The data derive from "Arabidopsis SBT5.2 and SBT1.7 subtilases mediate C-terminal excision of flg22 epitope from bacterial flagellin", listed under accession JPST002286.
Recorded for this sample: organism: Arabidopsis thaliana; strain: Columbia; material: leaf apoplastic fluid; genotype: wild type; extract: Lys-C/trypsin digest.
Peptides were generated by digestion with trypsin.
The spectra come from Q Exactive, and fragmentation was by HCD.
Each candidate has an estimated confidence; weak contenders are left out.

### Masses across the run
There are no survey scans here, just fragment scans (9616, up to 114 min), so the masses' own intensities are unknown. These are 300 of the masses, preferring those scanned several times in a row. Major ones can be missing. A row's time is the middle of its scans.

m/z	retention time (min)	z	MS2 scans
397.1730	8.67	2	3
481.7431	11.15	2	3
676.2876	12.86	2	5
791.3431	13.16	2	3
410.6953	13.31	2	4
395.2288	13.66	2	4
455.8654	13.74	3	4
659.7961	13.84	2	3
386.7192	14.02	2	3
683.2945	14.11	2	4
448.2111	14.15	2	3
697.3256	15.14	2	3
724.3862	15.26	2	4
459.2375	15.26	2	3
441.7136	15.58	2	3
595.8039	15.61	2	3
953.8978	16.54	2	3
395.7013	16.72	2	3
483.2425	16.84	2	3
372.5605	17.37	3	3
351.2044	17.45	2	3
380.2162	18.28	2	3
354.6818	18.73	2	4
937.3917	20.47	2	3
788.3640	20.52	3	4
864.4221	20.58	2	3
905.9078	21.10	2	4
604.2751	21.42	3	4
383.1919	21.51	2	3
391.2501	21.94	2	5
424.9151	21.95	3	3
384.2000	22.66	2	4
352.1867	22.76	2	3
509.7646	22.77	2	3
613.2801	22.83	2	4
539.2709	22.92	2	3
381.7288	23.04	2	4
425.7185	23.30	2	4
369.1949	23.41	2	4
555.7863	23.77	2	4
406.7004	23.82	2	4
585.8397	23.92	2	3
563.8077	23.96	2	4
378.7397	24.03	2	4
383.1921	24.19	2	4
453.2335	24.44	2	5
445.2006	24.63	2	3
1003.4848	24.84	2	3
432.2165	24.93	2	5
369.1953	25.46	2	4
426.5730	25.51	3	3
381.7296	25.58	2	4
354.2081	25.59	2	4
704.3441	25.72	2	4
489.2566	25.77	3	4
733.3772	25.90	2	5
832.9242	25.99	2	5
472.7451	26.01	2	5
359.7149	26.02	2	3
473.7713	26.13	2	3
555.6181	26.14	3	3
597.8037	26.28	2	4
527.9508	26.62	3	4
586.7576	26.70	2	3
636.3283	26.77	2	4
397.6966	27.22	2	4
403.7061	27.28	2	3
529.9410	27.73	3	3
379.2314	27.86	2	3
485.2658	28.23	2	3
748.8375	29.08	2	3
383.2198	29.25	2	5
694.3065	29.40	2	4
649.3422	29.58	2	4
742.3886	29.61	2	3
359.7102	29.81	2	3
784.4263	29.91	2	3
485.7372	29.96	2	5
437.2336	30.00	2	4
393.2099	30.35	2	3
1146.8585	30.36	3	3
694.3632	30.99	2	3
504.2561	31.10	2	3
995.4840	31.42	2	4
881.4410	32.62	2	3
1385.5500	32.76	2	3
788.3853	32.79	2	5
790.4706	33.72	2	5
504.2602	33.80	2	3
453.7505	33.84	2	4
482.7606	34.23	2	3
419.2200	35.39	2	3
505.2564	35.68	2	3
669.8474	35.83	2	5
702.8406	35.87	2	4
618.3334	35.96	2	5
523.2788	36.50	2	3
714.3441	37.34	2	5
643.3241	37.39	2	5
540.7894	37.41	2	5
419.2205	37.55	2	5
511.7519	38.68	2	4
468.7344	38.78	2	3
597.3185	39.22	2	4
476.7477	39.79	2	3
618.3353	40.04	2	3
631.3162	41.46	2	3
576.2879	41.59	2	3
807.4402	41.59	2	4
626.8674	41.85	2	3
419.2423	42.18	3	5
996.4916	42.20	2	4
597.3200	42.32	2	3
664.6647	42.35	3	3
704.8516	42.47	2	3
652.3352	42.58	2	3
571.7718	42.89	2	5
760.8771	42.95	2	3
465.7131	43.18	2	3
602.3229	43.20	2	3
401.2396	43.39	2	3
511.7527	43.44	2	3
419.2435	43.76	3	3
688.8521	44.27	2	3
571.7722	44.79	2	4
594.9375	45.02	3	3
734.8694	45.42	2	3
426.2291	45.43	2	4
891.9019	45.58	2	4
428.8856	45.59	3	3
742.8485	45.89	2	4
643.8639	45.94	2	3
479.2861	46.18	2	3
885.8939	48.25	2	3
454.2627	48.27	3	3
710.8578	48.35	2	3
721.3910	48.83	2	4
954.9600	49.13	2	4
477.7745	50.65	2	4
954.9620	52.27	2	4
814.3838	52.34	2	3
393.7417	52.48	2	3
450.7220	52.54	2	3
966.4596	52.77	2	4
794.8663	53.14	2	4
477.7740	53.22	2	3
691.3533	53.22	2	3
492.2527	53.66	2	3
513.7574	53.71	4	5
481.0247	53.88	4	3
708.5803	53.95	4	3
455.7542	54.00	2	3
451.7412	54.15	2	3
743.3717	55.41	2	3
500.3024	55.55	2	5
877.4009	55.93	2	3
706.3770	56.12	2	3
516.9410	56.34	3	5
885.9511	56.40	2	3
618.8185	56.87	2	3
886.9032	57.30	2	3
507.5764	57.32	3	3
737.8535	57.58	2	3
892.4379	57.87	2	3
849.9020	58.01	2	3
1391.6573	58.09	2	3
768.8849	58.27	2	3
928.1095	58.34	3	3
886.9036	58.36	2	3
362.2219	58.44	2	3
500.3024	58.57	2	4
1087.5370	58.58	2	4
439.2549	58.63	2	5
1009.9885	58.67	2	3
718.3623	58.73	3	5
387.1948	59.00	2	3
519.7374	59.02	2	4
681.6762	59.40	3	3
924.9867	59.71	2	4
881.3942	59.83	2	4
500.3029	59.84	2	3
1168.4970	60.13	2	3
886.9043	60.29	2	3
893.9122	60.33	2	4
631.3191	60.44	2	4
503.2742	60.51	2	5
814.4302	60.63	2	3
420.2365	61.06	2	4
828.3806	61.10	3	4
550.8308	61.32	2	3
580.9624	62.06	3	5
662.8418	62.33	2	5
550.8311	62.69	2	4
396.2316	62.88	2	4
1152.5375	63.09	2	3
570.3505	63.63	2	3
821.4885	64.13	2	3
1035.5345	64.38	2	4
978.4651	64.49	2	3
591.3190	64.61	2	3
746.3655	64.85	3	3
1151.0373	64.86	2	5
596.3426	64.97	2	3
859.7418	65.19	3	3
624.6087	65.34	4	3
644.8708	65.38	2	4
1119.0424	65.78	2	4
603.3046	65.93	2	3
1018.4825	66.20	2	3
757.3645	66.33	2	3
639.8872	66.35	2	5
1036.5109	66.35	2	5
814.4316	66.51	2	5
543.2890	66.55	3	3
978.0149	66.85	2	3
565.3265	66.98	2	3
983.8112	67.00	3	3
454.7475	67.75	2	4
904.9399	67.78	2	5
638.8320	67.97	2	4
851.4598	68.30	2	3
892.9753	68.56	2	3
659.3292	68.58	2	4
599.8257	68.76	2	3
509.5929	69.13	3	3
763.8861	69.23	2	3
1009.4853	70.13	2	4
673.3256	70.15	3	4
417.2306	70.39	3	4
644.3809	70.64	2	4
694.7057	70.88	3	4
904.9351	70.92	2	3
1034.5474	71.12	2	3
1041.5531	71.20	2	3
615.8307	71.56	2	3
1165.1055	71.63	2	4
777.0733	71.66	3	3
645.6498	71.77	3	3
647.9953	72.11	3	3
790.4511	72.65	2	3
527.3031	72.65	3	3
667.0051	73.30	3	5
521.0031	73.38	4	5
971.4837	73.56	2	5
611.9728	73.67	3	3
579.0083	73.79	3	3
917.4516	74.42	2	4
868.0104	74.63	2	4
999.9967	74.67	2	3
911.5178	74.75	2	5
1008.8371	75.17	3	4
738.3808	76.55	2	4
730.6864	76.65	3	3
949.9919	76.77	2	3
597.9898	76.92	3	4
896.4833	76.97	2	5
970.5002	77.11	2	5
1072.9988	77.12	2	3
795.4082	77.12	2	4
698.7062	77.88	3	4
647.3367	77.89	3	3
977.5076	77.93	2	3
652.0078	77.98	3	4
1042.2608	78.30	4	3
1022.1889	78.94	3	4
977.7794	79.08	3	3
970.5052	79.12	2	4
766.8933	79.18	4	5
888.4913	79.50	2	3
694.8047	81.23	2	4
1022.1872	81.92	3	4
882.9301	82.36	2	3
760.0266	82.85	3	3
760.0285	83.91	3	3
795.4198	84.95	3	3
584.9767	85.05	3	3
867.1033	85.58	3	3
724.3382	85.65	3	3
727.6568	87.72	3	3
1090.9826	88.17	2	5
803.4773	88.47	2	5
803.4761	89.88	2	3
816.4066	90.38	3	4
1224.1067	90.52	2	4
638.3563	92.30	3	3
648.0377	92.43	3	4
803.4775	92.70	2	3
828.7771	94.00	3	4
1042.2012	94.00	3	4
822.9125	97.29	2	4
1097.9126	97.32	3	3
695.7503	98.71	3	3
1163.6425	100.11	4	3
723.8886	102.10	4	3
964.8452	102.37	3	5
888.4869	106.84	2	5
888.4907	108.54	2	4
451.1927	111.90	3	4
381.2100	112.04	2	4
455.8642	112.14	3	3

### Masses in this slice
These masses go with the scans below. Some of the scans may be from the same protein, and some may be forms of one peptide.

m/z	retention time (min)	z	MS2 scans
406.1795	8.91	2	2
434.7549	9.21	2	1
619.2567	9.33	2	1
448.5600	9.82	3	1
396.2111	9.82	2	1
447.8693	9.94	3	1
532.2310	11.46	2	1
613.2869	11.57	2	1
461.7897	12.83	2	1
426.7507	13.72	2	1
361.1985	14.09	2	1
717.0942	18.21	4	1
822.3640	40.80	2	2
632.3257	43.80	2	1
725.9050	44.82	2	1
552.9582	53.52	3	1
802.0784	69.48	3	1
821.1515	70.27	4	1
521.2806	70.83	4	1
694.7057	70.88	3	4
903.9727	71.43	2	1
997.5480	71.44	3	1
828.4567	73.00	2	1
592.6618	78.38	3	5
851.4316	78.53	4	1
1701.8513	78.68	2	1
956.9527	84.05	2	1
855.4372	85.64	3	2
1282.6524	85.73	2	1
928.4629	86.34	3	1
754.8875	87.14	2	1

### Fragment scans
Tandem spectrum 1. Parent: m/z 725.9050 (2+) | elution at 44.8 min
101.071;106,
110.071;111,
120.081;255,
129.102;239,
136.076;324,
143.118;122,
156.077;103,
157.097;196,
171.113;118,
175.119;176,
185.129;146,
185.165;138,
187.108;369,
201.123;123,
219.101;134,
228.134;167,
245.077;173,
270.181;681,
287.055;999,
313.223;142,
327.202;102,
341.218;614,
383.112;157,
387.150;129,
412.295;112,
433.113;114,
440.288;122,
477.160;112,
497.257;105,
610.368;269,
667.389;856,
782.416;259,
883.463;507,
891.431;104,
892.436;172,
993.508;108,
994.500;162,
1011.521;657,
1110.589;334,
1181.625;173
Suggested sequence: GVLAVQTDGPPQLR
Confidence: 99%
Other candidates: none in contention
Source protein: Heparanase-like protein 1 (At5g07830, Q9FF10, Arabidopsis thaliana)
Ions assigned: y1 175.119, y5 610.368, y6 667.389, y7 782.416, y8 883.463, y9 1011.521, y10 1110.589, y11 1181.625, b2 157.097, b3 270.181, b4 341.218, b5 440.288, y9-H2O 993.508, y9-NH3 994.500, y9-H2O^2 497.257, a2 129.102, a4 313.223, a5 412.295, internal AV-CO 143.118, internal AV 171.113, internal LA 185.129, internal VQ 228.134, immonium Q 101.071

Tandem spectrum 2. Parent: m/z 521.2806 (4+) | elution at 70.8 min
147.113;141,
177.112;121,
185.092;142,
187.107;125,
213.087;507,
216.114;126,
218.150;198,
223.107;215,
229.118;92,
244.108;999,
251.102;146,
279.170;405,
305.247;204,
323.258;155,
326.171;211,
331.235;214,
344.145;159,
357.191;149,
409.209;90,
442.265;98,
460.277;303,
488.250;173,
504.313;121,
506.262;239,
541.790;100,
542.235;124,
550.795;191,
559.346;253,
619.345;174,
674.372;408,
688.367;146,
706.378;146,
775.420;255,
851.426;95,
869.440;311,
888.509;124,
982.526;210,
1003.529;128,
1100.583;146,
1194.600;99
Suggested sequence: KFETLSYLPDLTDVELAK
Confidence: 99%
Other candidates: none in contention
Source protein: Ribulose bisphosphate carboxylase small subunit 1B, chloroplastic (RBCS-1B, P10796, Arabidopsis thaliana)
Ions assigned: y1 147.113, y2 218.150, y3 331.235, y4 460.277, y5 559.346, y6 674.372, y7 775.420, y8 888.509, y9 1003.529, y10 1100.583, y10^2 550.795, b4 506.262, b5 619.345, b6 706.378, b7 869.440, b8 982.526, b10 1194.600, y4-H2O 442.265, y10-H2O^2 541.790, b4-H2O 488.250, b6-H2O 688.367, b7-H2O 851.426, internal PD-CO 185.092, internal PD 213.087, internal SY-CO 223.107, internal DL 229.118, internal SY 251.102, internal LPD 326.171, internal DVE 344.145

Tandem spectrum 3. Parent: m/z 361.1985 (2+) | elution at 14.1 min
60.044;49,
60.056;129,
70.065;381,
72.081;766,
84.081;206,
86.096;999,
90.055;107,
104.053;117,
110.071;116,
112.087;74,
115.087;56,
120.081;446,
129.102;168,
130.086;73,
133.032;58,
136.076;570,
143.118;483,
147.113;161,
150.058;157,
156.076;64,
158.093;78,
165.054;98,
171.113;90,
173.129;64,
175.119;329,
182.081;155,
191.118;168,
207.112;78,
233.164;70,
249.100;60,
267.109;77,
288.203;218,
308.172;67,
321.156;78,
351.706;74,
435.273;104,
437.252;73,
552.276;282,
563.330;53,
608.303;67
Suggested sequence: unassigned

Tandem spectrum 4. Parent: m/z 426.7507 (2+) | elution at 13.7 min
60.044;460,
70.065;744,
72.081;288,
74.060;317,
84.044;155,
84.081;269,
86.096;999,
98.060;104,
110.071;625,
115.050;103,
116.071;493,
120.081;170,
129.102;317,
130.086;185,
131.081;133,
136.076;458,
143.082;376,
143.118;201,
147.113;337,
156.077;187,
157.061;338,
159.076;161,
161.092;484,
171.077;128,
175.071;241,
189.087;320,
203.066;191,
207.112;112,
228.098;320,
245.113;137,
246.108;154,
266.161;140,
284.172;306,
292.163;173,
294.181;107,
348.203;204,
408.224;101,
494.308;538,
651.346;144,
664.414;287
Suggested sequence: STGLPLHK
Confidence: 99%
Other candidates: none in contention
Source protein: Glycerol kinase (GLPK, Q9M8L4, Arabidopsis thaliana)
Ions assigned: y1 147.113, y2 284.172, y4 494.308, y6 664.414, b2 189.087, b3 246.108, y1-H2O 129.102, y1-NH3 130.086, y2-H2O 266.161, b2-H2O 171.077, b3-H2O 228.098, a1 60.044, a2 161.092, internal TG-CO 131.081, internal TG 159.076, internal PLH 348.203, immonium P 70.065, immonium T 74.060, immonium K-NH3 84.081, immonium L/I 86.096, immonium H 110.071

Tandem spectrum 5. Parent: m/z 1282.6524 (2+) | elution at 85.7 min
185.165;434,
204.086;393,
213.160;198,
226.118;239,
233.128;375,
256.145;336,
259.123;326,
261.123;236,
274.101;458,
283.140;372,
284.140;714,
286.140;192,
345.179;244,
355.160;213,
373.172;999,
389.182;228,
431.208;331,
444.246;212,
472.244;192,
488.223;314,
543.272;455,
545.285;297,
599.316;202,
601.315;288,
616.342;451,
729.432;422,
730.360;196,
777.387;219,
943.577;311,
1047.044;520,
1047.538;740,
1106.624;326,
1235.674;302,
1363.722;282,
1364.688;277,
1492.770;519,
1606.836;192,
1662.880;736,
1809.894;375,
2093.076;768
Suggested sequence: VSGEVPWFGIEQEYTLLQQNVK
Confidence: 90%
Other candidates: none in contention
Source protein: Glutamine synthetase, chloroplastic/mitochondrial (GLN2, Q43127, Arabidopsis thaliana)
Ions assigned: y5 616.342, y6 729.432, y9 1106.624, y10 1235.674, y11 1363.722, y12 1492.770, y14 1662.880, y17 2093.076, y17^2 1047.044, b4 373.172, b5 472.244, y5-NH3 599.316, b3-H2O 226.118, b4-H2O 355.160, a4 345.179, a5 444.246, internal PW-CO 256.145, internal PW 284.140, internal GEV 286.140, internal PWF 431.208, internal PWFGI 601.315, internal PWFGIE 730.360, y17^2 M+1 1047.538

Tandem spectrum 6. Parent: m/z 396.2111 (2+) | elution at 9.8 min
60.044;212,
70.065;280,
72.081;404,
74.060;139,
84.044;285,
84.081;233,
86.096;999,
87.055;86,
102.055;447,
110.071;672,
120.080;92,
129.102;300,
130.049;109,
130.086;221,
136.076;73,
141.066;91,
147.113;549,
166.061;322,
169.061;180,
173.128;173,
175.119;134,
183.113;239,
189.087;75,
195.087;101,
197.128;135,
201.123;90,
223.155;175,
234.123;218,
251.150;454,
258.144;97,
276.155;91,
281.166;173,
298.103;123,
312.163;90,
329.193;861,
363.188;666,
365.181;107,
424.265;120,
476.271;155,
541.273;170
Suggested sequence: TVDLSEK
Confidence: 60%
Other candidates: SLDISEK (prob. 25%)
The fragments do not clearly separate these candidates.
Source protein: Cytochrome P450 78A9 (CYP78A9, Q9SLP1, Arabidopsis thaliana), if the peptide is right
Ions assigned under the best match: y1 147.113, y2 276.155, y3 363.188, y4 476.271, b2 201.123, y1-H2O 129.102, y1-NH3 130.086, y2-H2O 258.144, b2-H2O 183.113, a1 74.060, a2 173.128, immonium S 60.044, immonium V 72.081, immonium E-H2O 84.044, immonium K-NH3 84.081, immonium L/I 86.096, immonium E 102.055

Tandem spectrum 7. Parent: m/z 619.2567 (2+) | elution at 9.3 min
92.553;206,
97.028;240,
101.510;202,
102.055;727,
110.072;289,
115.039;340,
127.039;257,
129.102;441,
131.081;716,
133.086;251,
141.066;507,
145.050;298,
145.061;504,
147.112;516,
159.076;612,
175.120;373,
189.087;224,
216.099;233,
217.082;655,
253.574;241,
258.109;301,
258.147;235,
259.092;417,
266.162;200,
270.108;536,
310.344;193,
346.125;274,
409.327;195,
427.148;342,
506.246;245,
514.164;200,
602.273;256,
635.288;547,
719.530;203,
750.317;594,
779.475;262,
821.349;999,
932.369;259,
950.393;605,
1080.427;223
Suggested sequence: ASEEADETEEK
Confidence: 99%
Other candidates: none in contention
Source protein: Glutamate synthase 1 [NADH], chloroplastic (GLT1, Q9LV03, Arabidopsis thaliana)
Ions assigned: y1 147.112, y4 506.246, y5 635.288, y6 750.317, y7 821.349, y8 950.393, b2 159.076, y1-H2O 129.102, y2-H2O 258.147, b2-H2O 141.066, b3-H2O 270.108, a2 131.081, internal SE-CO 189.087, internal SE 217.082, internal EE 259.092, internal SEE 346.125, immonium E 102.055

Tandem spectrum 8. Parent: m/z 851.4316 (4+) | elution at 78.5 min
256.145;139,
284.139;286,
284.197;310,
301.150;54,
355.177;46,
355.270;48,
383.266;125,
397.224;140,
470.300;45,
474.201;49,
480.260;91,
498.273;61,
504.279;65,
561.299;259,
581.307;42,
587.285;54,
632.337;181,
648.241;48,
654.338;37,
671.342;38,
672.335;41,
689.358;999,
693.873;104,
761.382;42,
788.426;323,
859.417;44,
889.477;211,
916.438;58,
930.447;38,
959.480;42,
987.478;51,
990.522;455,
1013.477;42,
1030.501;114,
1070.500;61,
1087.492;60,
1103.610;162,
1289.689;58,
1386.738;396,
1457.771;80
Suggested sequence: GILVSC[Carbamidomethyl]SAGNAGPSSSSLSNVAPWITTVGAGTLDR
Confidence: 90%
Other candidates: none in contention
Source protein: Subtilisin-like protease SBT1.7 (SBT1.7, O65351, Arabidopsis thaliana)
Ions assigned: y4 504.279, y5 561.299, y6 632.337, y7 689.358, y8 788.426, y9 889.477, y10 990.522, y11 1103.610, y12 1289.689, y13 1386.738, y13^2 693.873, y14 1457.771, b3 284.197, b4 383.266, b5 470.300, b11 1030.501, y7-H2O 671.342, y7-NH3 672.335, b11-NH3 1013.477, b12-NH3 1070.500, a4 355.270, internal PW-CO 256.145, internal PW 284.139, internal SNV 301.150, internal APW 355.177, internal PWI 397.224, internal PWIT 498.273

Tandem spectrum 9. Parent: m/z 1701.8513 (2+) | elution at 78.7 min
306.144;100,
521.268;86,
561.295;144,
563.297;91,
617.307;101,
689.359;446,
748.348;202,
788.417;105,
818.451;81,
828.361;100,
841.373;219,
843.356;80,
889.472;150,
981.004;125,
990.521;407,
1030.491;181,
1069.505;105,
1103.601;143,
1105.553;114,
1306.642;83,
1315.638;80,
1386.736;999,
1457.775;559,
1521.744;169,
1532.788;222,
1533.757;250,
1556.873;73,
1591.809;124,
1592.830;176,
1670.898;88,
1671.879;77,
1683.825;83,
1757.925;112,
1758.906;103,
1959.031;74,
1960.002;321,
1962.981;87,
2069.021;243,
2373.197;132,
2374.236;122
Same neutral mass as scan 8, at another charge and at about the same time. The peaks in common include that scan's y5, y7, y8, y9, y10, y11, y13 and y14.
Suggested sequence: GILVSC[Carbamidomethyl]SAGNAGPSSSSLSNVAPWITTVGAGTLDR
Confidence: 90%
Other candidates: none in contention
Source protein: Subtilisin-like protease SBT1.7 (SBT1.7, O65351, Arabidopsis thaliana)
Ions assigned: y5 561.295, y7 689.359, y8 788.417, y9 889.472, y10 990.521, y11 1103.601, y13 1386.736, y14 1457.775, y15 1556.873, y16 1670.898, y17 1757.925, y24 2373.197, b11 1030.491, b12-H2O 1069.505

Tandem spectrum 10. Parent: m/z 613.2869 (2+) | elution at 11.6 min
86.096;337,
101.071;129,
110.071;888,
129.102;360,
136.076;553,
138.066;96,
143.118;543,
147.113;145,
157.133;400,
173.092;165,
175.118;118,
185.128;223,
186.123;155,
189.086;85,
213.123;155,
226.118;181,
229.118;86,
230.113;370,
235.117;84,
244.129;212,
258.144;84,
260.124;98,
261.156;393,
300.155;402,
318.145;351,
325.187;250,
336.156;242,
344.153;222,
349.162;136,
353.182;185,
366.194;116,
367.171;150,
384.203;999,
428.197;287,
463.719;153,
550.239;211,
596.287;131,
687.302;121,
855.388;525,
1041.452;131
Suggested sequence: AIDAPAHGTC[Carbamidomethyl]GR
Confidence: 90%
Other candidates: none in contention
Source protein: Aldehyde oxidase GLOX (AXX17_At3g48350, A0A178VIG5, Arabidopsis thaliana)
Ions assigned: y1 175.118, y5 550.239, y6 687.302, y6^2 344.153, y8 855.388, y8^2 428.197, y9^2 463.719, y10 1041.452, b2 185.128, b3 300.155, b4-H2O 353.182, a2 157.133, internal ID 229.118, internal AHGT 367.171, immonium L/I 86.096, immonium H 110.071

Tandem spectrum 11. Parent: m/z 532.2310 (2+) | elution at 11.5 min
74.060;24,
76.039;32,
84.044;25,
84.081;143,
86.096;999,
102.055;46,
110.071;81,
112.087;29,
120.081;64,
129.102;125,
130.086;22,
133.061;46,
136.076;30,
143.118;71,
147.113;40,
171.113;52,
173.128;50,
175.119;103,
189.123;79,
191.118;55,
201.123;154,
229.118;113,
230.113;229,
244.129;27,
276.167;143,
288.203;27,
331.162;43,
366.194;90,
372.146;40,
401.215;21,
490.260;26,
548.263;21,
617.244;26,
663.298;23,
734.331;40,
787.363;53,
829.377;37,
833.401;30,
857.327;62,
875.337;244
Suggested sequence: KDDEESGGGLG
Confidence: 70%
Other candidates: none in contention
Source protein: Nodulin-related protein 2 (At1g13930, Q9XI93, Arabidopsis thaliana), if the peptide is right
Ions assigned: y1 76.039, y2 189.123, b2 244.129, b5 617.244, b9 875.337, y2-H2O 171.113, b7-H2O^2 372.146, b9-H2O 857.327, a3 331.162, immonium E-H2O 84.044, immonium K-NH3 84.081, immonium L/I 86.096, immonium E 102.055

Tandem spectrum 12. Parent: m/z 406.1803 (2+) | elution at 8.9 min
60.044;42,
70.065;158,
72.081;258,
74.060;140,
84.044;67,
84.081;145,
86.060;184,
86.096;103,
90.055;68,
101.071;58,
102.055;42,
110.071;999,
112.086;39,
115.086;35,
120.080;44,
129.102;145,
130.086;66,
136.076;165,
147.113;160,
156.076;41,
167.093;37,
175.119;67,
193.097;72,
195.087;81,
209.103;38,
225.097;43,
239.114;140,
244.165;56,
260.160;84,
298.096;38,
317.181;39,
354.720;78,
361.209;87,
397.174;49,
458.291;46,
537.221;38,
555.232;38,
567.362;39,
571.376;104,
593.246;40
Suggested sequence: HTGC[Carbamidomethyl]VTH
Confidence: 80%
Other candidates: none in contention
Source protein: Uncharacterized protein LOC107784105 (LOC107784105, A0AC58ULV8, Nicotiana tabacum), if the peptide is right
Ions assigned: y1 156.076, b2 239.114, b5 555.232, b5-H2O 537.221, prec-H2O^2 397.174, immonium V 72.081, immonium T 74.060, immonium H 110.071

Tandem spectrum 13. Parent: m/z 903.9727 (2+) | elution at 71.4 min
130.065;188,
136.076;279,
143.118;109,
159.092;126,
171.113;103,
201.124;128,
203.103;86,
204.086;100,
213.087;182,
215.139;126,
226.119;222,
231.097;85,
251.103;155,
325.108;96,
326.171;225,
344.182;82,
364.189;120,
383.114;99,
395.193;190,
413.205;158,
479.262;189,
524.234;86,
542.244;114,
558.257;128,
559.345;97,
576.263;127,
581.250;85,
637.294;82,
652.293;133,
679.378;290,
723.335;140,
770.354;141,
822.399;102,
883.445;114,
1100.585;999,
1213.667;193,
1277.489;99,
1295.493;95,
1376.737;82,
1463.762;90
Compared with scan 2, the neutral mass is about 275.16 Da lighter. The peaks in common include scan 2's y5 and y10. Shifted by that mass: that scan's b4 to 231.097 (b2 here), b5 to 344.182 (b3 here).
Suggested sequence: ETLSYLPDLTDVELAK
Confidence: 90%
Other candidates: none in contention
Source protein: Ribulose bisphosphate carboxylase small subunit 1B, chloroplastic (RBCS-1B, P10796, Arabidopsis thaliana)
Ions assigned: y5 559.345, y10 1100.585, y11 1213.667, y12 1376.737, y13 1463.762, b2 231.097, b3 344.182, y2-NH3 201.124, b2-H2O 213.087, b3-H2O 326.171, b4-H2O 413.205, b5-H2O 576.263, a2 203.103, internal TL 215.139, internal SY 251.103, internal LSY 364.189, internal PDLTD 542.244, immonium Y 136.076

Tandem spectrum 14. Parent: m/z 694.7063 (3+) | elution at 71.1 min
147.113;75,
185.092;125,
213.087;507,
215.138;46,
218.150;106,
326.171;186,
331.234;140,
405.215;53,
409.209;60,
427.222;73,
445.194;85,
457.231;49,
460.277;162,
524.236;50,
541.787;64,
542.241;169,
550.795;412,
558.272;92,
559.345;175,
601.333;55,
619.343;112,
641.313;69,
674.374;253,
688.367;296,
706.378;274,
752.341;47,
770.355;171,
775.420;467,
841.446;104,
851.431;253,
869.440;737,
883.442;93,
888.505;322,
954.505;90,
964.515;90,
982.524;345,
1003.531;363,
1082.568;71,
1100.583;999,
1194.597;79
The same neutral mass as scan 2, at another charge and at about the same time. Shared peaks include scan 2's y4, y5, y6, y7, y8, y9, y10 and y10^2.
Suggested sequence: KFETLSYLPDLTDVELAK
Confidence: 99%
Other candidates: none in contention
Source protein: Ribulose bisphosphate carboxylase small subunit 1B, chloroplastic (RBCS-1B, P10796, Arabidopsis thaliana)
Ions assigned: y1 147.113, y2 218.150, y3 331.234, y4 460.277, y5 559.345, y6 674.374, y7 775.420, y8 888.505, y9 1003.531, y10 1100.583, y10^2 550.795, b3 405.215, b5 619.343, b6 706.378, b7 869.440, b8 982.524, b10 1194.597, y10-H2O 1082.568, y10-H2O^2 541.787, b5-H2O 601.333, b6-H2O 688.367, b7-H2O 851.431, b8-H2O 964.515, a7 841.446, internal PD-CO 185.092, internal PD 213.087, internal TL 215.138, internal LPD 326.171, internal PDLT 427.222, internal DLTD 445.194, internal DVEL 457.231, internal PDLTDV 641.313

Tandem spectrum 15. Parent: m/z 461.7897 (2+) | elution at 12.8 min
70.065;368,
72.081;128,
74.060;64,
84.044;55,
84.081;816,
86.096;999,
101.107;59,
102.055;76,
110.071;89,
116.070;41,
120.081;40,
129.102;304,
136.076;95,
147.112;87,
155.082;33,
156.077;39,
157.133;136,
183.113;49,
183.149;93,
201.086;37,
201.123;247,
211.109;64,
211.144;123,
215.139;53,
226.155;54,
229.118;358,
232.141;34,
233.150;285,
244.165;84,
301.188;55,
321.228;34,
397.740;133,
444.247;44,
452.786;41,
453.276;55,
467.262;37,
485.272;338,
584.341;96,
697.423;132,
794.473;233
Suggested sequence: KPLVPSGPK
Confidence: 99%
Other candidates: none in contention
Source protein: Probable glutamyl endopeptidase, chloroplastic (GEP, Q8VZF3, Arabidopsis thaliana)
Ions assigned: y1 147.112, y2 244.165, y3 301.188, y5 485.272, y6 584.341, y7 697.423, y8 794.473, y8^2 397.740, b2 226.155, y1-H2O 129.102, y5-H2O 467.262, b3-H2O 321.228, b4-NH3^2 211.144, a1 101.107, prec-H2O^2 452.786, prec-NH3^2 453.276, internal GP 155.082, immonium P 70.065, immonium V 72.081, immonium K-NH3 84.081, immonium L/I 86.096

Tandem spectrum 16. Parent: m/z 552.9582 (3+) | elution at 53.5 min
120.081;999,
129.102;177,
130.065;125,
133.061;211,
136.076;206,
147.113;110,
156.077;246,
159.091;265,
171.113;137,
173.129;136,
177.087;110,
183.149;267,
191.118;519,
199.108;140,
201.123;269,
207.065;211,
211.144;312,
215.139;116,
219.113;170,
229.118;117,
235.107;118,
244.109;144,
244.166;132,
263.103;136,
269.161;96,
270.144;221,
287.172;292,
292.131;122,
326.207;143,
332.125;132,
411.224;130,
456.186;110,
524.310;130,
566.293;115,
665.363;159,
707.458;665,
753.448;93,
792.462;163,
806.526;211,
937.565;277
Suggested sequence: AFEEGWMVPRPPLK
Confidence: 90%
Other candidates: none in contention
Source protein: Glutamate synthase 1 [NADH], chloroplastic (GLT1, Q9LV03, Arabidopsis thaliana)
Ions assigned: y1 147.113, y6 707.458, y7 806.526, y8 937.565, b2 219.113, y1-H2O 129.102, a2 191.118, immonium F 120.081, immonium W 159.091

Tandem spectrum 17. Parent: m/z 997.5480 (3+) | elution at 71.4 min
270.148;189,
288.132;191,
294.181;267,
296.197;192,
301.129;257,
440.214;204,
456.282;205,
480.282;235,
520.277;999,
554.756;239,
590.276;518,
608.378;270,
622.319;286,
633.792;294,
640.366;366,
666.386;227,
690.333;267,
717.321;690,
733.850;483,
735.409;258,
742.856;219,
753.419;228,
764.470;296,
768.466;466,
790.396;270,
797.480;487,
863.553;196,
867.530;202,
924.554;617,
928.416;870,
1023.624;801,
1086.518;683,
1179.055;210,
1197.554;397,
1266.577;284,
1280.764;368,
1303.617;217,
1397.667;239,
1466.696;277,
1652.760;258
Suggested sequence: HYVTTDPNPTASISILGTVVGVKPSPVVAA
Confidence: 90%
Other candidates: none in contention
Source protein: Subtilisin-like protease SBT1.7 (SBT1.7, O65351, Arabidopsis thaliana)
Ions assigned: y5 456.282, y7 640.366, y8 768.466, y9 867.530, y10 924.554, y11 1023.624, y14 1280.764, y17^2 797.480, b2 301.129, b6 717.321, b8 928.416, b11 1197.554, b13 1397.667, b14^2 742.856, b10-H2O^2 554.756, b11-H2O^2 590.276, b12-H2O 1266.577, b12-H2O^2 633.792, b13-H2O^2 690.333, b14-H2O 1466.696, b14-H2O^2 733.850, b15-H2O^2 790.396, internal PVV 296.197, internal PSPVV 480.282

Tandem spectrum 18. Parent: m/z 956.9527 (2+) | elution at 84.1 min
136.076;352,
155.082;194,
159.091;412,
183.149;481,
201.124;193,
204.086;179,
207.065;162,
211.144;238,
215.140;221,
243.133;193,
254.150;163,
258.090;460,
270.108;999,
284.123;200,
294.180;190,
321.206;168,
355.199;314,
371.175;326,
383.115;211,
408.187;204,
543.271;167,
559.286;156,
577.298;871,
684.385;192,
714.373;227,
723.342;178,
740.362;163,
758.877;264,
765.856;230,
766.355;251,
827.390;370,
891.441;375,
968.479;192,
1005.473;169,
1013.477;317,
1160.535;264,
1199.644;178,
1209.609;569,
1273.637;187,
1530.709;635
Suggested sequence: DGPLPC[Carbamidomethyl]LFWSYPGEFK
Confidence: 99%
Other candidates: none in contention
Source protein: Probable glutamyl endopeptidase, chloroplastic (GEP, Q8VZF3, Arabidopsis thaliana)
Ions assigned: y2 294.180, y5 577.298, y6 740.362, y7 827.390, y8 1013.477, y9 1160.535, y10 1273.637, y12 1530.709, y12^2 765.856, b3 270.108, y5-H2O 559.286, y6-NH3 723.342, internal GP 155.082, internal PL-CO 183.149, internal PL 211.144, internal PC[Carbamidomethyl] 258.090, internal PGE 284.123, internal LPC[Carbamidomethyl] 371.175, immonium Y 136.076, immonium W 159.091, y12^2 M+1 766.355

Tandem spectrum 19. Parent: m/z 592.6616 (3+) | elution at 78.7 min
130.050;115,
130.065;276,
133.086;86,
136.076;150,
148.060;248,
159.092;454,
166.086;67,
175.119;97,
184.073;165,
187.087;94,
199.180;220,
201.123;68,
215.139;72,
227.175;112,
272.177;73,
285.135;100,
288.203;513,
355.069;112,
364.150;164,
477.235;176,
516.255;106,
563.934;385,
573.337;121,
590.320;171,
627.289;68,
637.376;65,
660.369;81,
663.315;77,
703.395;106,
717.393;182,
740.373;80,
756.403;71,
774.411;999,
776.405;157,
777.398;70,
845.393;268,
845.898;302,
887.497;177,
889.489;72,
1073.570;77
Suggested sequence: IIAEYIWIGGSGIDLR
Confidence: 99%
Other candidates: none in contention
Source protein: Glutamine synthetase, chloroplastic/mitochondrial (GLN2, Q43127, Arabidopsis thaliana)
Ions assigned: y1 175.119, y2 288.203, y5 573.337, y6 660.369, y7 717.393, y8 774.411, y9 887.497, y10 1073.570, b2 227.175, b5 590.320, b7 889.489, y8-H2O 756.403, a2 199.180, internal AEY 364.150, internal IAEY 477.235, immonium Y 136.076, immonium W 159.092

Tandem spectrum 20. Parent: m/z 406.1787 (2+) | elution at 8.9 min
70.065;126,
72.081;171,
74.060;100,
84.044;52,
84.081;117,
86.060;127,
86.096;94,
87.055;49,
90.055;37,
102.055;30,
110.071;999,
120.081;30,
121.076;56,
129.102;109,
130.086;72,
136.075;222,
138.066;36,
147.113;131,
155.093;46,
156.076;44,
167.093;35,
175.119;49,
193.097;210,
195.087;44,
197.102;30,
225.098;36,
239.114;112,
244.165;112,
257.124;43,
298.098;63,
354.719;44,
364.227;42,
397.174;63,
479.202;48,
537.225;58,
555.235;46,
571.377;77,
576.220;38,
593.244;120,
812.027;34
Suggested sequence: HTGC[Carbamidomethyl]VTH
Confidence: 90%
Other candidates: none in contention
Source protein: Uncharacterized protein LOC107784105 (LOC107784105, A0AC58ULV8, Nicotiana tabacum)
Ions assigned: y1 156.076, y2 257.124, b2 239.114, b5 555.235, y1-H2O 138.066, b5-H2O 537.225, prec-H2O^2 397.174, immonium V 72.081, immonium T 74.060, immonium H 110.071

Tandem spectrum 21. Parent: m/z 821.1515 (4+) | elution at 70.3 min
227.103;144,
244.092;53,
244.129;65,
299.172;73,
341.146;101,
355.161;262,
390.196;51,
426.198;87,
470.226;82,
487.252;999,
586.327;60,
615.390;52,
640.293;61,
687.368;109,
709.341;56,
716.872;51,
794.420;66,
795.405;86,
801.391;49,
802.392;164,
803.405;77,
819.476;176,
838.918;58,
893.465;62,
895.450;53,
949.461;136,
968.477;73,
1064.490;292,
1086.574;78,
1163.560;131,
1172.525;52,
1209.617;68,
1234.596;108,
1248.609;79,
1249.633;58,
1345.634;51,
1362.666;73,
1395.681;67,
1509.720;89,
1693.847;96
Suggested sequence: AINTGWLHPSINQFNPEQAVDFDTVPNEK
Confidence: 99%
Other candidates: none in contention
Source protein: 3-oxoacyl-[acyl-carrier-protein] synthase I, chloroplastic (KAS1, P52410, Arabidopsis thaliana)
Ions assigned: y3 390.196, y4 487.252, y4^2 244.129, y6 687.368, y7 802.392, y8 949.461, y9 1064.490, y10 1163.560, y11 1234.596, y12 1362.666, b3 299.172, b8 893.465, b13^2 716.872, b15 1693.847, y4-NH3 470.226, y12-NH3 1345.634, b15-NH3^2 838.918, internal PE 227.103, internal NE 244.092, internal NPE 341.146, internal PEQ 355.161, internal PEQA 426.198, internal PEQAVD 640.293

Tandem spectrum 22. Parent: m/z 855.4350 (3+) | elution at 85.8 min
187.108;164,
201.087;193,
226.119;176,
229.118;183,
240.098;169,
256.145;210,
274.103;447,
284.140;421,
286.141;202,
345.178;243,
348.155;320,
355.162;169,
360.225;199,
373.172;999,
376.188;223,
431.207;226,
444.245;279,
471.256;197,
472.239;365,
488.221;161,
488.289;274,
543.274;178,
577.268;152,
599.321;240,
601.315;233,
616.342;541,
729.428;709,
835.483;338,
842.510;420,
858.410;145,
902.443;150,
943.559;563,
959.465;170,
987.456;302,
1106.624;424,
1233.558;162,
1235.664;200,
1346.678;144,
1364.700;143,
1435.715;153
The same neutral mass as scan 5, at another charge and at about the same time. The peaks in common include that scan's b4, b5, y5, y6, y9 and y10.
Suggested sequence: VSGEVPWFGIEQEYTLLQQNVK
Confidence: 99%
Other candidates: none in contention
Source protein: Glutamine synthetase, chloroplastic/mitochondrial (GLN2, Q43127, Arabidopsis thaliana)
Ions assigned: y3 360.225, y4 488.289, y5 616.342, y6 729.428, y7 842.510, y8 943.559, y9 1106.624, y10 1235.664, b2 187.108, b4 373.172, b5 472.239, b8 902.443, b9 959.465, y4-NH3 471.256, y5-NH3 599.321, b3-H2O 226.119, b4-H2O 355.162, a4 345.178, a5 444.245, internal EV 229.118, internal PW-CO 256.145, internal SGE 274.103, internal PW 284.140, internal GEV 286.141, internal PWF 431.207, internal PWFGI 601.315

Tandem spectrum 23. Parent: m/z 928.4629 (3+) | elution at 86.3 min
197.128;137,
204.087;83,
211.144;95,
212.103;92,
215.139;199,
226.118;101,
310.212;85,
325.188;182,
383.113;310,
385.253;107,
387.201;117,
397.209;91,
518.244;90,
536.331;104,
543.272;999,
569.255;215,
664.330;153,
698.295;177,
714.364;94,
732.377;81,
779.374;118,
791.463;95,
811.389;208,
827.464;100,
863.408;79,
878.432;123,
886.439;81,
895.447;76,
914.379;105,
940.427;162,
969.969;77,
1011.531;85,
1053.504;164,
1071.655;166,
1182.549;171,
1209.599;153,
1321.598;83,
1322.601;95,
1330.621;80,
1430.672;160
Suggested sequence: LTITSTDLPSPVQTFELEIEGDSYK
Confidence: 90%
Other candidates: none in contention
Source protein: Alpha-glucan water dikinase 1, chloroplastic (GWD1, Q9SAC6, Arabidopsis thaliana)
Ions assigned: y3 397.209, y5 569.255, y6 698.295, y7 811.389, y8 940.427, y9 1053.504, y10 1182.549, y12 1430.672, y17^2 969.969, b2 215.139, b7 732.377, b2-H2O 197.128, b3-H2O 310.212, b7-H2O 714.364, b10-H2O 1011.531, internal PVQ 325.188

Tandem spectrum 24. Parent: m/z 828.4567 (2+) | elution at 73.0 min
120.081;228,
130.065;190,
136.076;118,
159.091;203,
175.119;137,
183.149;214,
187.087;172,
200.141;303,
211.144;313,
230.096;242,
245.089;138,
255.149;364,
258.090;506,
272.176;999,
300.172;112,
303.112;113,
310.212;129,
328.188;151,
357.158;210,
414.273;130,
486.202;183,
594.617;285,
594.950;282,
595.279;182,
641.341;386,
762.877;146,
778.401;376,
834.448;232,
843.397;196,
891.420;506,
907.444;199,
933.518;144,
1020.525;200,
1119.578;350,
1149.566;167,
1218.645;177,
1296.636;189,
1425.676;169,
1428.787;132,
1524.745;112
Suggested sequence: NLPLVGEVGFGADLVR
Confidence: 90%
Other candidates: none in contention
Source protein: hypothetical protein (AT9943_LOCUS613, A0A7G2DV64, Arabidopsis thaliana)
Ions assigned: y1 175.119, y8 834.448, y9 933.518, y11 1119.578, y12 1218.645, y14 1428.787, a2 200.141, immonium F 120.081

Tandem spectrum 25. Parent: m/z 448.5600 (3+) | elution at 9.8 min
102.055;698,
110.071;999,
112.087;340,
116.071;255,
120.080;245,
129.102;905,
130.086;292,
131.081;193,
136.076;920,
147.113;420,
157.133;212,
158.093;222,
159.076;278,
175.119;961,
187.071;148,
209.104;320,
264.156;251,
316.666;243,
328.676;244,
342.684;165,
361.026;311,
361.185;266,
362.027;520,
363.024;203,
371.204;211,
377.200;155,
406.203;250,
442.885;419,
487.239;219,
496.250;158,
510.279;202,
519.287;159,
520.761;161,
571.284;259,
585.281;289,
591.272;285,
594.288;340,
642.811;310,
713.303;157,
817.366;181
Suggested sequence: RVDRPETEGER
Confidence: 99%
Other candidates: none in contention
Source protein: Eukaryotic translation initiation factor 4B2 (EIF4B2, Q9SAD7, Arabidopsis thaliana)
Ions assigned: y1 175.119, y3 361.185, y5 591.272, y7 817.366, y8^2 487.239, y10^2 594.288, b3 371.204, b4^2 264.156, b6^2 377.200, b9^2 520.761, b10^2 585.281, y1-NH3 158.093, b2-NH3^2 120.080, b4-NH3 510.279, prec-NH3^3 442.885, immonium E 102.055, immonium R-NH3 112.087

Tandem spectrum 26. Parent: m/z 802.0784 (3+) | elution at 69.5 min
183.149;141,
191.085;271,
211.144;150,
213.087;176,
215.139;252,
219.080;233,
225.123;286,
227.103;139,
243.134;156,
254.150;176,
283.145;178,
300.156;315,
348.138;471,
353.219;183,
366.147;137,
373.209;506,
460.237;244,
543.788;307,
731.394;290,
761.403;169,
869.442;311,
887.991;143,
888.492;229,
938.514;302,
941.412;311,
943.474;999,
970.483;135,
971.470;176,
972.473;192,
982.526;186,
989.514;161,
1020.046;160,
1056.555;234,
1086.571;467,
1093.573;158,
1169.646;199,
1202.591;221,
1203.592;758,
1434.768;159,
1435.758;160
Suggested sequence: MSFYTGLGIHQLLPDGTLSPEK
Confidence: 99%
Other candidates: none in contention
Source protein: Probable glutamyl endopeptidase, chloroplastic (GEP, Q8VZF3, Arabidopsis thaliana)
Ions assigned: y3 373.209, y4 460.237, y7 731.394, y9 943.474, y10 1056.555, y11 1169.646, y13 1434.768, y17^2 887.991, y18^2 938.514, y19^2 1020.046, y20^2 1093.573, b2 219.080, b3 366.147, b3-H2O 348.138, a2 191.085, internal LP-CO 183.149, internal LP 211.144, internal PD 213.087, internal TL 215.139, internal PE 227.103, y17^2 M+1 888.492

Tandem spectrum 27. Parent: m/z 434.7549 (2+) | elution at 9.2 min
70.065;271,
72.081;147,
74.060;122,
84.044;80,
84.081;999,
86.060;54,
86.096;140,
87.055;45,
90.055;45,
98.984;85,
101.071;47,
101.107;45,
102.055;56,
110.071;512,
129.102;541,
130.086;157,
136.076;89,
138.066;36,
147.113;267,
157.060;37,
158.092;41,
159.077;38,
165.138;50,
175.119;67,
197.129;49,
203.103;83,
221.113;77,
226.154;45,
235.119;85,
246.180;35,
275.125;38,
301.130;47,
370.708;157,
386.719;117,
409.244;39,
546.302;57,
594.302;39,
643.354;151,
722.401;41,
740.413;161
Suggested sequence: KPPHYVK
Confidence: 99%
Other candidates: none in contention
Source protein: Co-chaperone protein p23-1 (P23-1, Q8L7U4, Arabidopsis thaliana)
Ions assigned: y1 147.113, y2 246.180, y3 409.244, y4 546.302, y5 643.354, y6 740.413, y6^2 370.708, b2 226.154, b6 722.401, y1-H2O 129.102, y1-NH3 130.086, a1 101.107, internal PH 235.119, internal HY 301.130, internal PPHYV 594.302, immonium P 70.065, immonium V 72.081, immonium K-NH3 84.081, immonium H 110.071, immonium Y 136.076

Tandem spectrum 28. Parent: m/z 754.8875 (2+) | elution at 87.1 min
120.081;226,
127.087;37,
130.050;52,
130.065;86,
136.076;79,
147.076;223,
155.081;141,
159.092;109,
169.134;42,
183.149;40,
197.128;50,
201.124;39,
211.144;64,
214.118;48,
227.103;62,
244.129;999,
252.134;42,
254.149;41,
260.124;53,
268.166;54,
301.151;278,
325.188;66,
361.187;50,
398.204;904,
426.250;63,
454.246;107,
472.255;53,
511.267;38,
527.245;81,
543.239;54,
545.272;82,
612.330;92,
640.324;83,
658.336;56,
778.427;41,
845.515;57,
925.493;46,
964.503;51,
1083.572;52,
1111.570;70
Suggested sequence: WPLGWPVGAFPGPQ
Confidence: 99%
Other candidates: none in contention
Source protein: Glutamine synthetase, chloroplastic/mitochondrial (GLN2, Q43127, Arabidopsis thaliana)
Ions assigned: y1 147.076, y2 244.129, y3 301.151, y4 398.204, y5 545.272, b4 454.246, b5 640.324, b9 964.503, b10 1111.570, y1-NH3 130.050, y2-NH3 227.103, a4 426.250, a5 612.330, a10 1083.572, internal PG-CO 127.087, internal PG 155.081, internal PV-CO 169.134, internal PL-CO 183.149, internal PV 197.128, internal PL 211.144, internal PGP 252.134, internal PVG 254.149, internal PLG 268.166, internal PVGA 325.188, internal PVGAF 472.255, immonium F 120.081, immonium W 159.092

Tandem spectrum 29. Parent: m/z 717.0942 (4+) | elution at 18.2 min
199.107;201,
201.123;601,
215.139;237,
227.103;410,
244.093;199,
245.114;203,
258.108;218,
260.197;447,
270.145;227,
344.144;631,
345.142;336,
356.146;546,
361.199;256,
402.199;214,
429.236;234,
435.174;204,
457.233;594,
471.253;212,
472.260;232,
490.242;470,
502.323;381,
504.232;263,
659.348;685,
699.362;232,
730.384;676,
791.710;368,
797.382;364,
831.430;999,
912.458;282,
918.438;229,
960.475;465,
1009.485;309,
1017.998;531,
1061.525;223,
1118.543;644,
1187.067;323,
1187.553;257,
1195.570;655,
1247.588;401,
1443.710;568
Suggested sequence: LSSSTPEEPDHNKPVEGTETATRPATN
Confidence: 90%
Other candidates: none in contention
Source protein: Nodulin-related protein 2 (At1g13930, Q9XI93, Arabidopsis thaliana)
Ions assigned: y4 402.199, y6 659.348, y7 730.384, y8 831.430, y9 960.475, y10 1061.525, y11 1118.543, y12 1247.588, y14 1443.710, y19^2 1017.998, y22^2 1195.570, y22^3 797.382, b2 201.123, y19-NH3^2 1009.485, b3-H2O 270.145, internal TP 199.107, internal PE 227.103, internal PEE 356.146

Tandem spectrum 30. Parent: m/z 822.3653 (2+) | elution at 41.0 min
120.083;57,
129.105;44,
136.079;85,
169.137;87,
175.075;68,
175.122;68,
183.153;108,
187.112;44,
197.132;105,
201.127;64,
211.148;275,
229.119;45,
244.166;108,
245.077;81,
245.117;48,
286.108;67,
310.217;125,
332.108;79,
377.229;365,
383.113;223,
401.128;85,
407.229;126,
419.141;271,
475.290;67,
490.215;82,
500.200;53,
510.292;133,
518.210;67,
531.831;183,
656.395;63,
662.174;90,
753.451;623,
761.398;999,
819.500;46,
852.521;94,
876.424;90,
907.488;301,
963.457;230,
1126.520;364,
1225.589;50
Suggested sequence: SSEDVYSDPGSTMLR
Confidence: 90%
Other candidates: none in contention
Source protein: Probable glutamyl endopeptidase, chloroplastic (GEP, Q8VZF3, Arabidopsis thaliana)
Ions assigned: y7 761.398, y8 876.424, y9 963.457, y10 1126.520, y11 1225.589, b4 419.141, b5 518.210, b4-H2O 401.128, b5-H2O 500.200, a5 490.215, internal SED 332.108

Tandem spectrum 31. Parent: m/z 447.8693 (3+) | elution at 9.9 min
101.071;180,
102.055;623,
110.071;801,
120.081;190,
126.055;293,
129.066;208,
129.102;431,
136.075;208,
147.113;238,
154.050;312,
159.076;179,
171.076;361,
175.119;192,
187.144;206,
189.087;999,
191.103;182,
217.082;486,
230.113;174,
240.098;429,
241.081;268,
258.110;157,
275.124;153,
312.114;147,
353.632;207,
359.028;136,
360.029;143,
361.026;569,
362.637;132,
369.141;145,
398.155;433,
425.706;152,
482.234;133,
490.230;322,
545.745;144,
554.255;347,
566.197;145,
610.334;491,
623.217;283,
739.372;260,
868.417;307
Suggested sequence: SEEQEEGSYRK
Confidence: 99%
Other candidates: none in contention
Source protein: Uncharacterized protein At5g39570 (At5g39570, Q9FKA5, Arabidopsis thaliana)
Ions assigned: y1 147.113, y5 610.334, y6 739.372, y7 868.417, b2 217.082, y1-H2O 129.102, y7-H2O^2 425.706, y8-NH3^2 490.230, y9-H2O^2 554.255, a2 189.087, immonium Q 101.071, immonium E 102.055, immonium Y 136.075

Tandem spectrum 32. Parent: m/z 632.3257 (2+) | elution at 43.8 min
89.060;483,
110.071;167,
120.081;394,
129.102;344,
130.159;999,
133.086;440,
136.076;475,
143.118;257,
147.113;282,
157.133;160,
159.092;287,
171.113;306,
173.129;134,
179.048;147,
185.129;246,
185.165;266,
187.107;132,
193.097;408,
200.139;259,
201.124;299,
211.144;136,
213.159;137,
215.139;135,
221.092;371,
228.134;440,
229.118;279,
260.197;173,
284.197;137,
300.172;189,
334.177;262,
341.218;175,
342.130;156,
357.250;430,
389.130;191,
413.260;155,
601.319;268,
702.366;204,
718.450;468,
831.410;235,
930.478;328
Suggested sequence: GYIVETPDELK
Confidence: 99%
Other candidates: none in contention
Source protein: 2-hydroxyacyl-CoA lyase (HACL, Q9LF46, Arabidopsis thaliana)
Ions assigned: y1 147.113, y2 260.197, y5 601.319, y6 702.366, y7 831.410, y8 930.478, b2 221.092, b3 334.177, y1-H2O 129.102, a2 193.097, internal PDE 342.130, immonium Y 136.076

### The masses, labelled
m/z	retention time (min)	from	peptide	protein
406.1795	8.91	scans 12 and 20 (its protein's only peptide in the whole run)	HTGC[Carbamidomethyl]VTH	Uncharacterized protein LOC107784105 (A0AC58ULV8) (rests on one peptide)
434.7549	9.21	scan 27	KPPHYVK	P23-1
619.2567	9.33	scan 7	ASEEADETEEK	GLT1
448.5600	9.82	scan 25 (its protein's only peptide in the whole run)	RVDRPETEGER	EIF4B2 (rests on one peptide)
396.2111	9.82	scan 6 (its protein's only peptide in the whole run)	TVDLSEK (uncertain)	CYP78A9, if the peptide is right (rests on one peptide)
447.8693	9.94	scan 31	SEEQEEGSYRK	At5g39570
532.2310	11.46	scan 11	KDDEESGGGLG (uncertain)	At1g13930, if the peptide is right
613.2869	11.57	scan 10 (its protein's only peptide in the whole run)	AIDAPAHGTC[Carbamidomethyl]GR	Aldehyde oxidase GLOX (A0A178VIG5) (rests on one peptide)
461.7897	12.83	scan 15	KPLVPSGPK	GEP
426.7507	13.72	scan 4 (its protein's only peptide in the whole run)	STGLPLHK	GLPK (rests on one peptide)
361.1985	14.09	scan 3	not assigned	-
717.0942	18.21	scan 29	LSSSTPEEPDHNKPVEGTETATRPATN	At1g13930
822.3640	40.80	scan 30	SSEDVYSDPGSTMLR	GEP
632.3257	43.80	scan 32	GYIVETPDELK	HACL
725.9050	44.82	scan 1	GVLAVQTDGPPQLR	At5g07830
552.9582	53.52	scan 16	AFEEGWMVPRPPLK	GLT1
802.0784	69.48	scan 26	MSFYTGLGIHQLLPDGTLSPEK	GEP
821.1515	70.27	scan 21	AINTGWLHPSINQFNPEQAVDFDTVPNEK	KAS1
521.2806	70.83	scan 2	KFETLSYLPDLTDVELAK	RBCS-1B
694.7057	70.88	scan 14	KFETLSYLPDLTDVELAK	RBCS-1B
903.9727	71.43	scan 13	ETLSYLPDLTDVELAK	RBCS-1B
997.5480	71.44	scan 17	HYVTTDPNPTASISILGTVVGVKPSPVVAA	SBT1.7
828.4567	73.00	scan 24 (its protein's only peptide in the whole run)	NLPLVGEVGFGADLVR	hypothetical protein (A0A7G2DV64) (rests on one peptide)
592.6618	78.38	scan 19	IIAEYIWIGGSGIDLR	GLN2
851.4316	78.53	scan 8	GILVSC[Carbamidomethyl]SAGNAGPSSSSLSNVAPWITTVGAGTLDR	SBT1.7
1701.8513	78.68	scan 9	GILVSC[Carbamidomethyl]SAGNAGPSSSSLSNVAPWITTVGAGTLDR	SBT1.7
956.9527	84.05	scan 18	DGPLPC[Carbamidomethyl]LFWSYPGEFK	GEP
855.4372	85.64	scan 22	VSGEVPWFGIEQEYTLLQQNVK	GLN2
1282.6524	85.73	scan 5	VSGEVPWFGIEQEYTLLQQNVK	GLN2
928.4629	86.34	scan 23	LTITSTDLPSPVQTFELEIEGDSYK	GWD1
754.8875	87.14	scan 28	WPLGWPVGAFPGPQ	GLN2

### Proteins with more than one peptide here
- Scans 2, 13 and 14: 2 peptides of Ribulose bisphosphate carboxylase small subunit 1B, chloroplastic (RBCS-1B, P10796, Arabidopsis thaliana). These scans cover residues 66-83 of its 181 residues.
- Scans 5, 19, 22 and 28: 3 peptides of Glutamine synthetase, chloroplastic/mitochondrial (GLN2, Q43127, Arabidopsis thaliana). These scans cover residues 77-92 and 177-212 of its 430 residues.
- Scans 7 and 16: 2 peptides of Glutamate synthase 1 [NADH], chloroplastic (GLT1, Q9LV03, Arabidopsis thaliana). These scans cover residues 1649-1659 and 1829-1842 of its 2208 residues.
- Scans 8, 9 and 17: 2 peptides of Subtilisin-like protease SBT1.7 (SBT1.7, O65351, Arabidopsis thaliana). These scans cover residues 305-339 and 459-488 of its 757 residues.
- Scans 15, 18, 26 and 30: 4 peptides of Probable glutamyl endopeptidase, chloroplastic (GEP, Q8VZF3, Arabidopsis thaliana). These scans cover residues 174-195, 286-294, 515-529 and 680-695 of its 960 residues.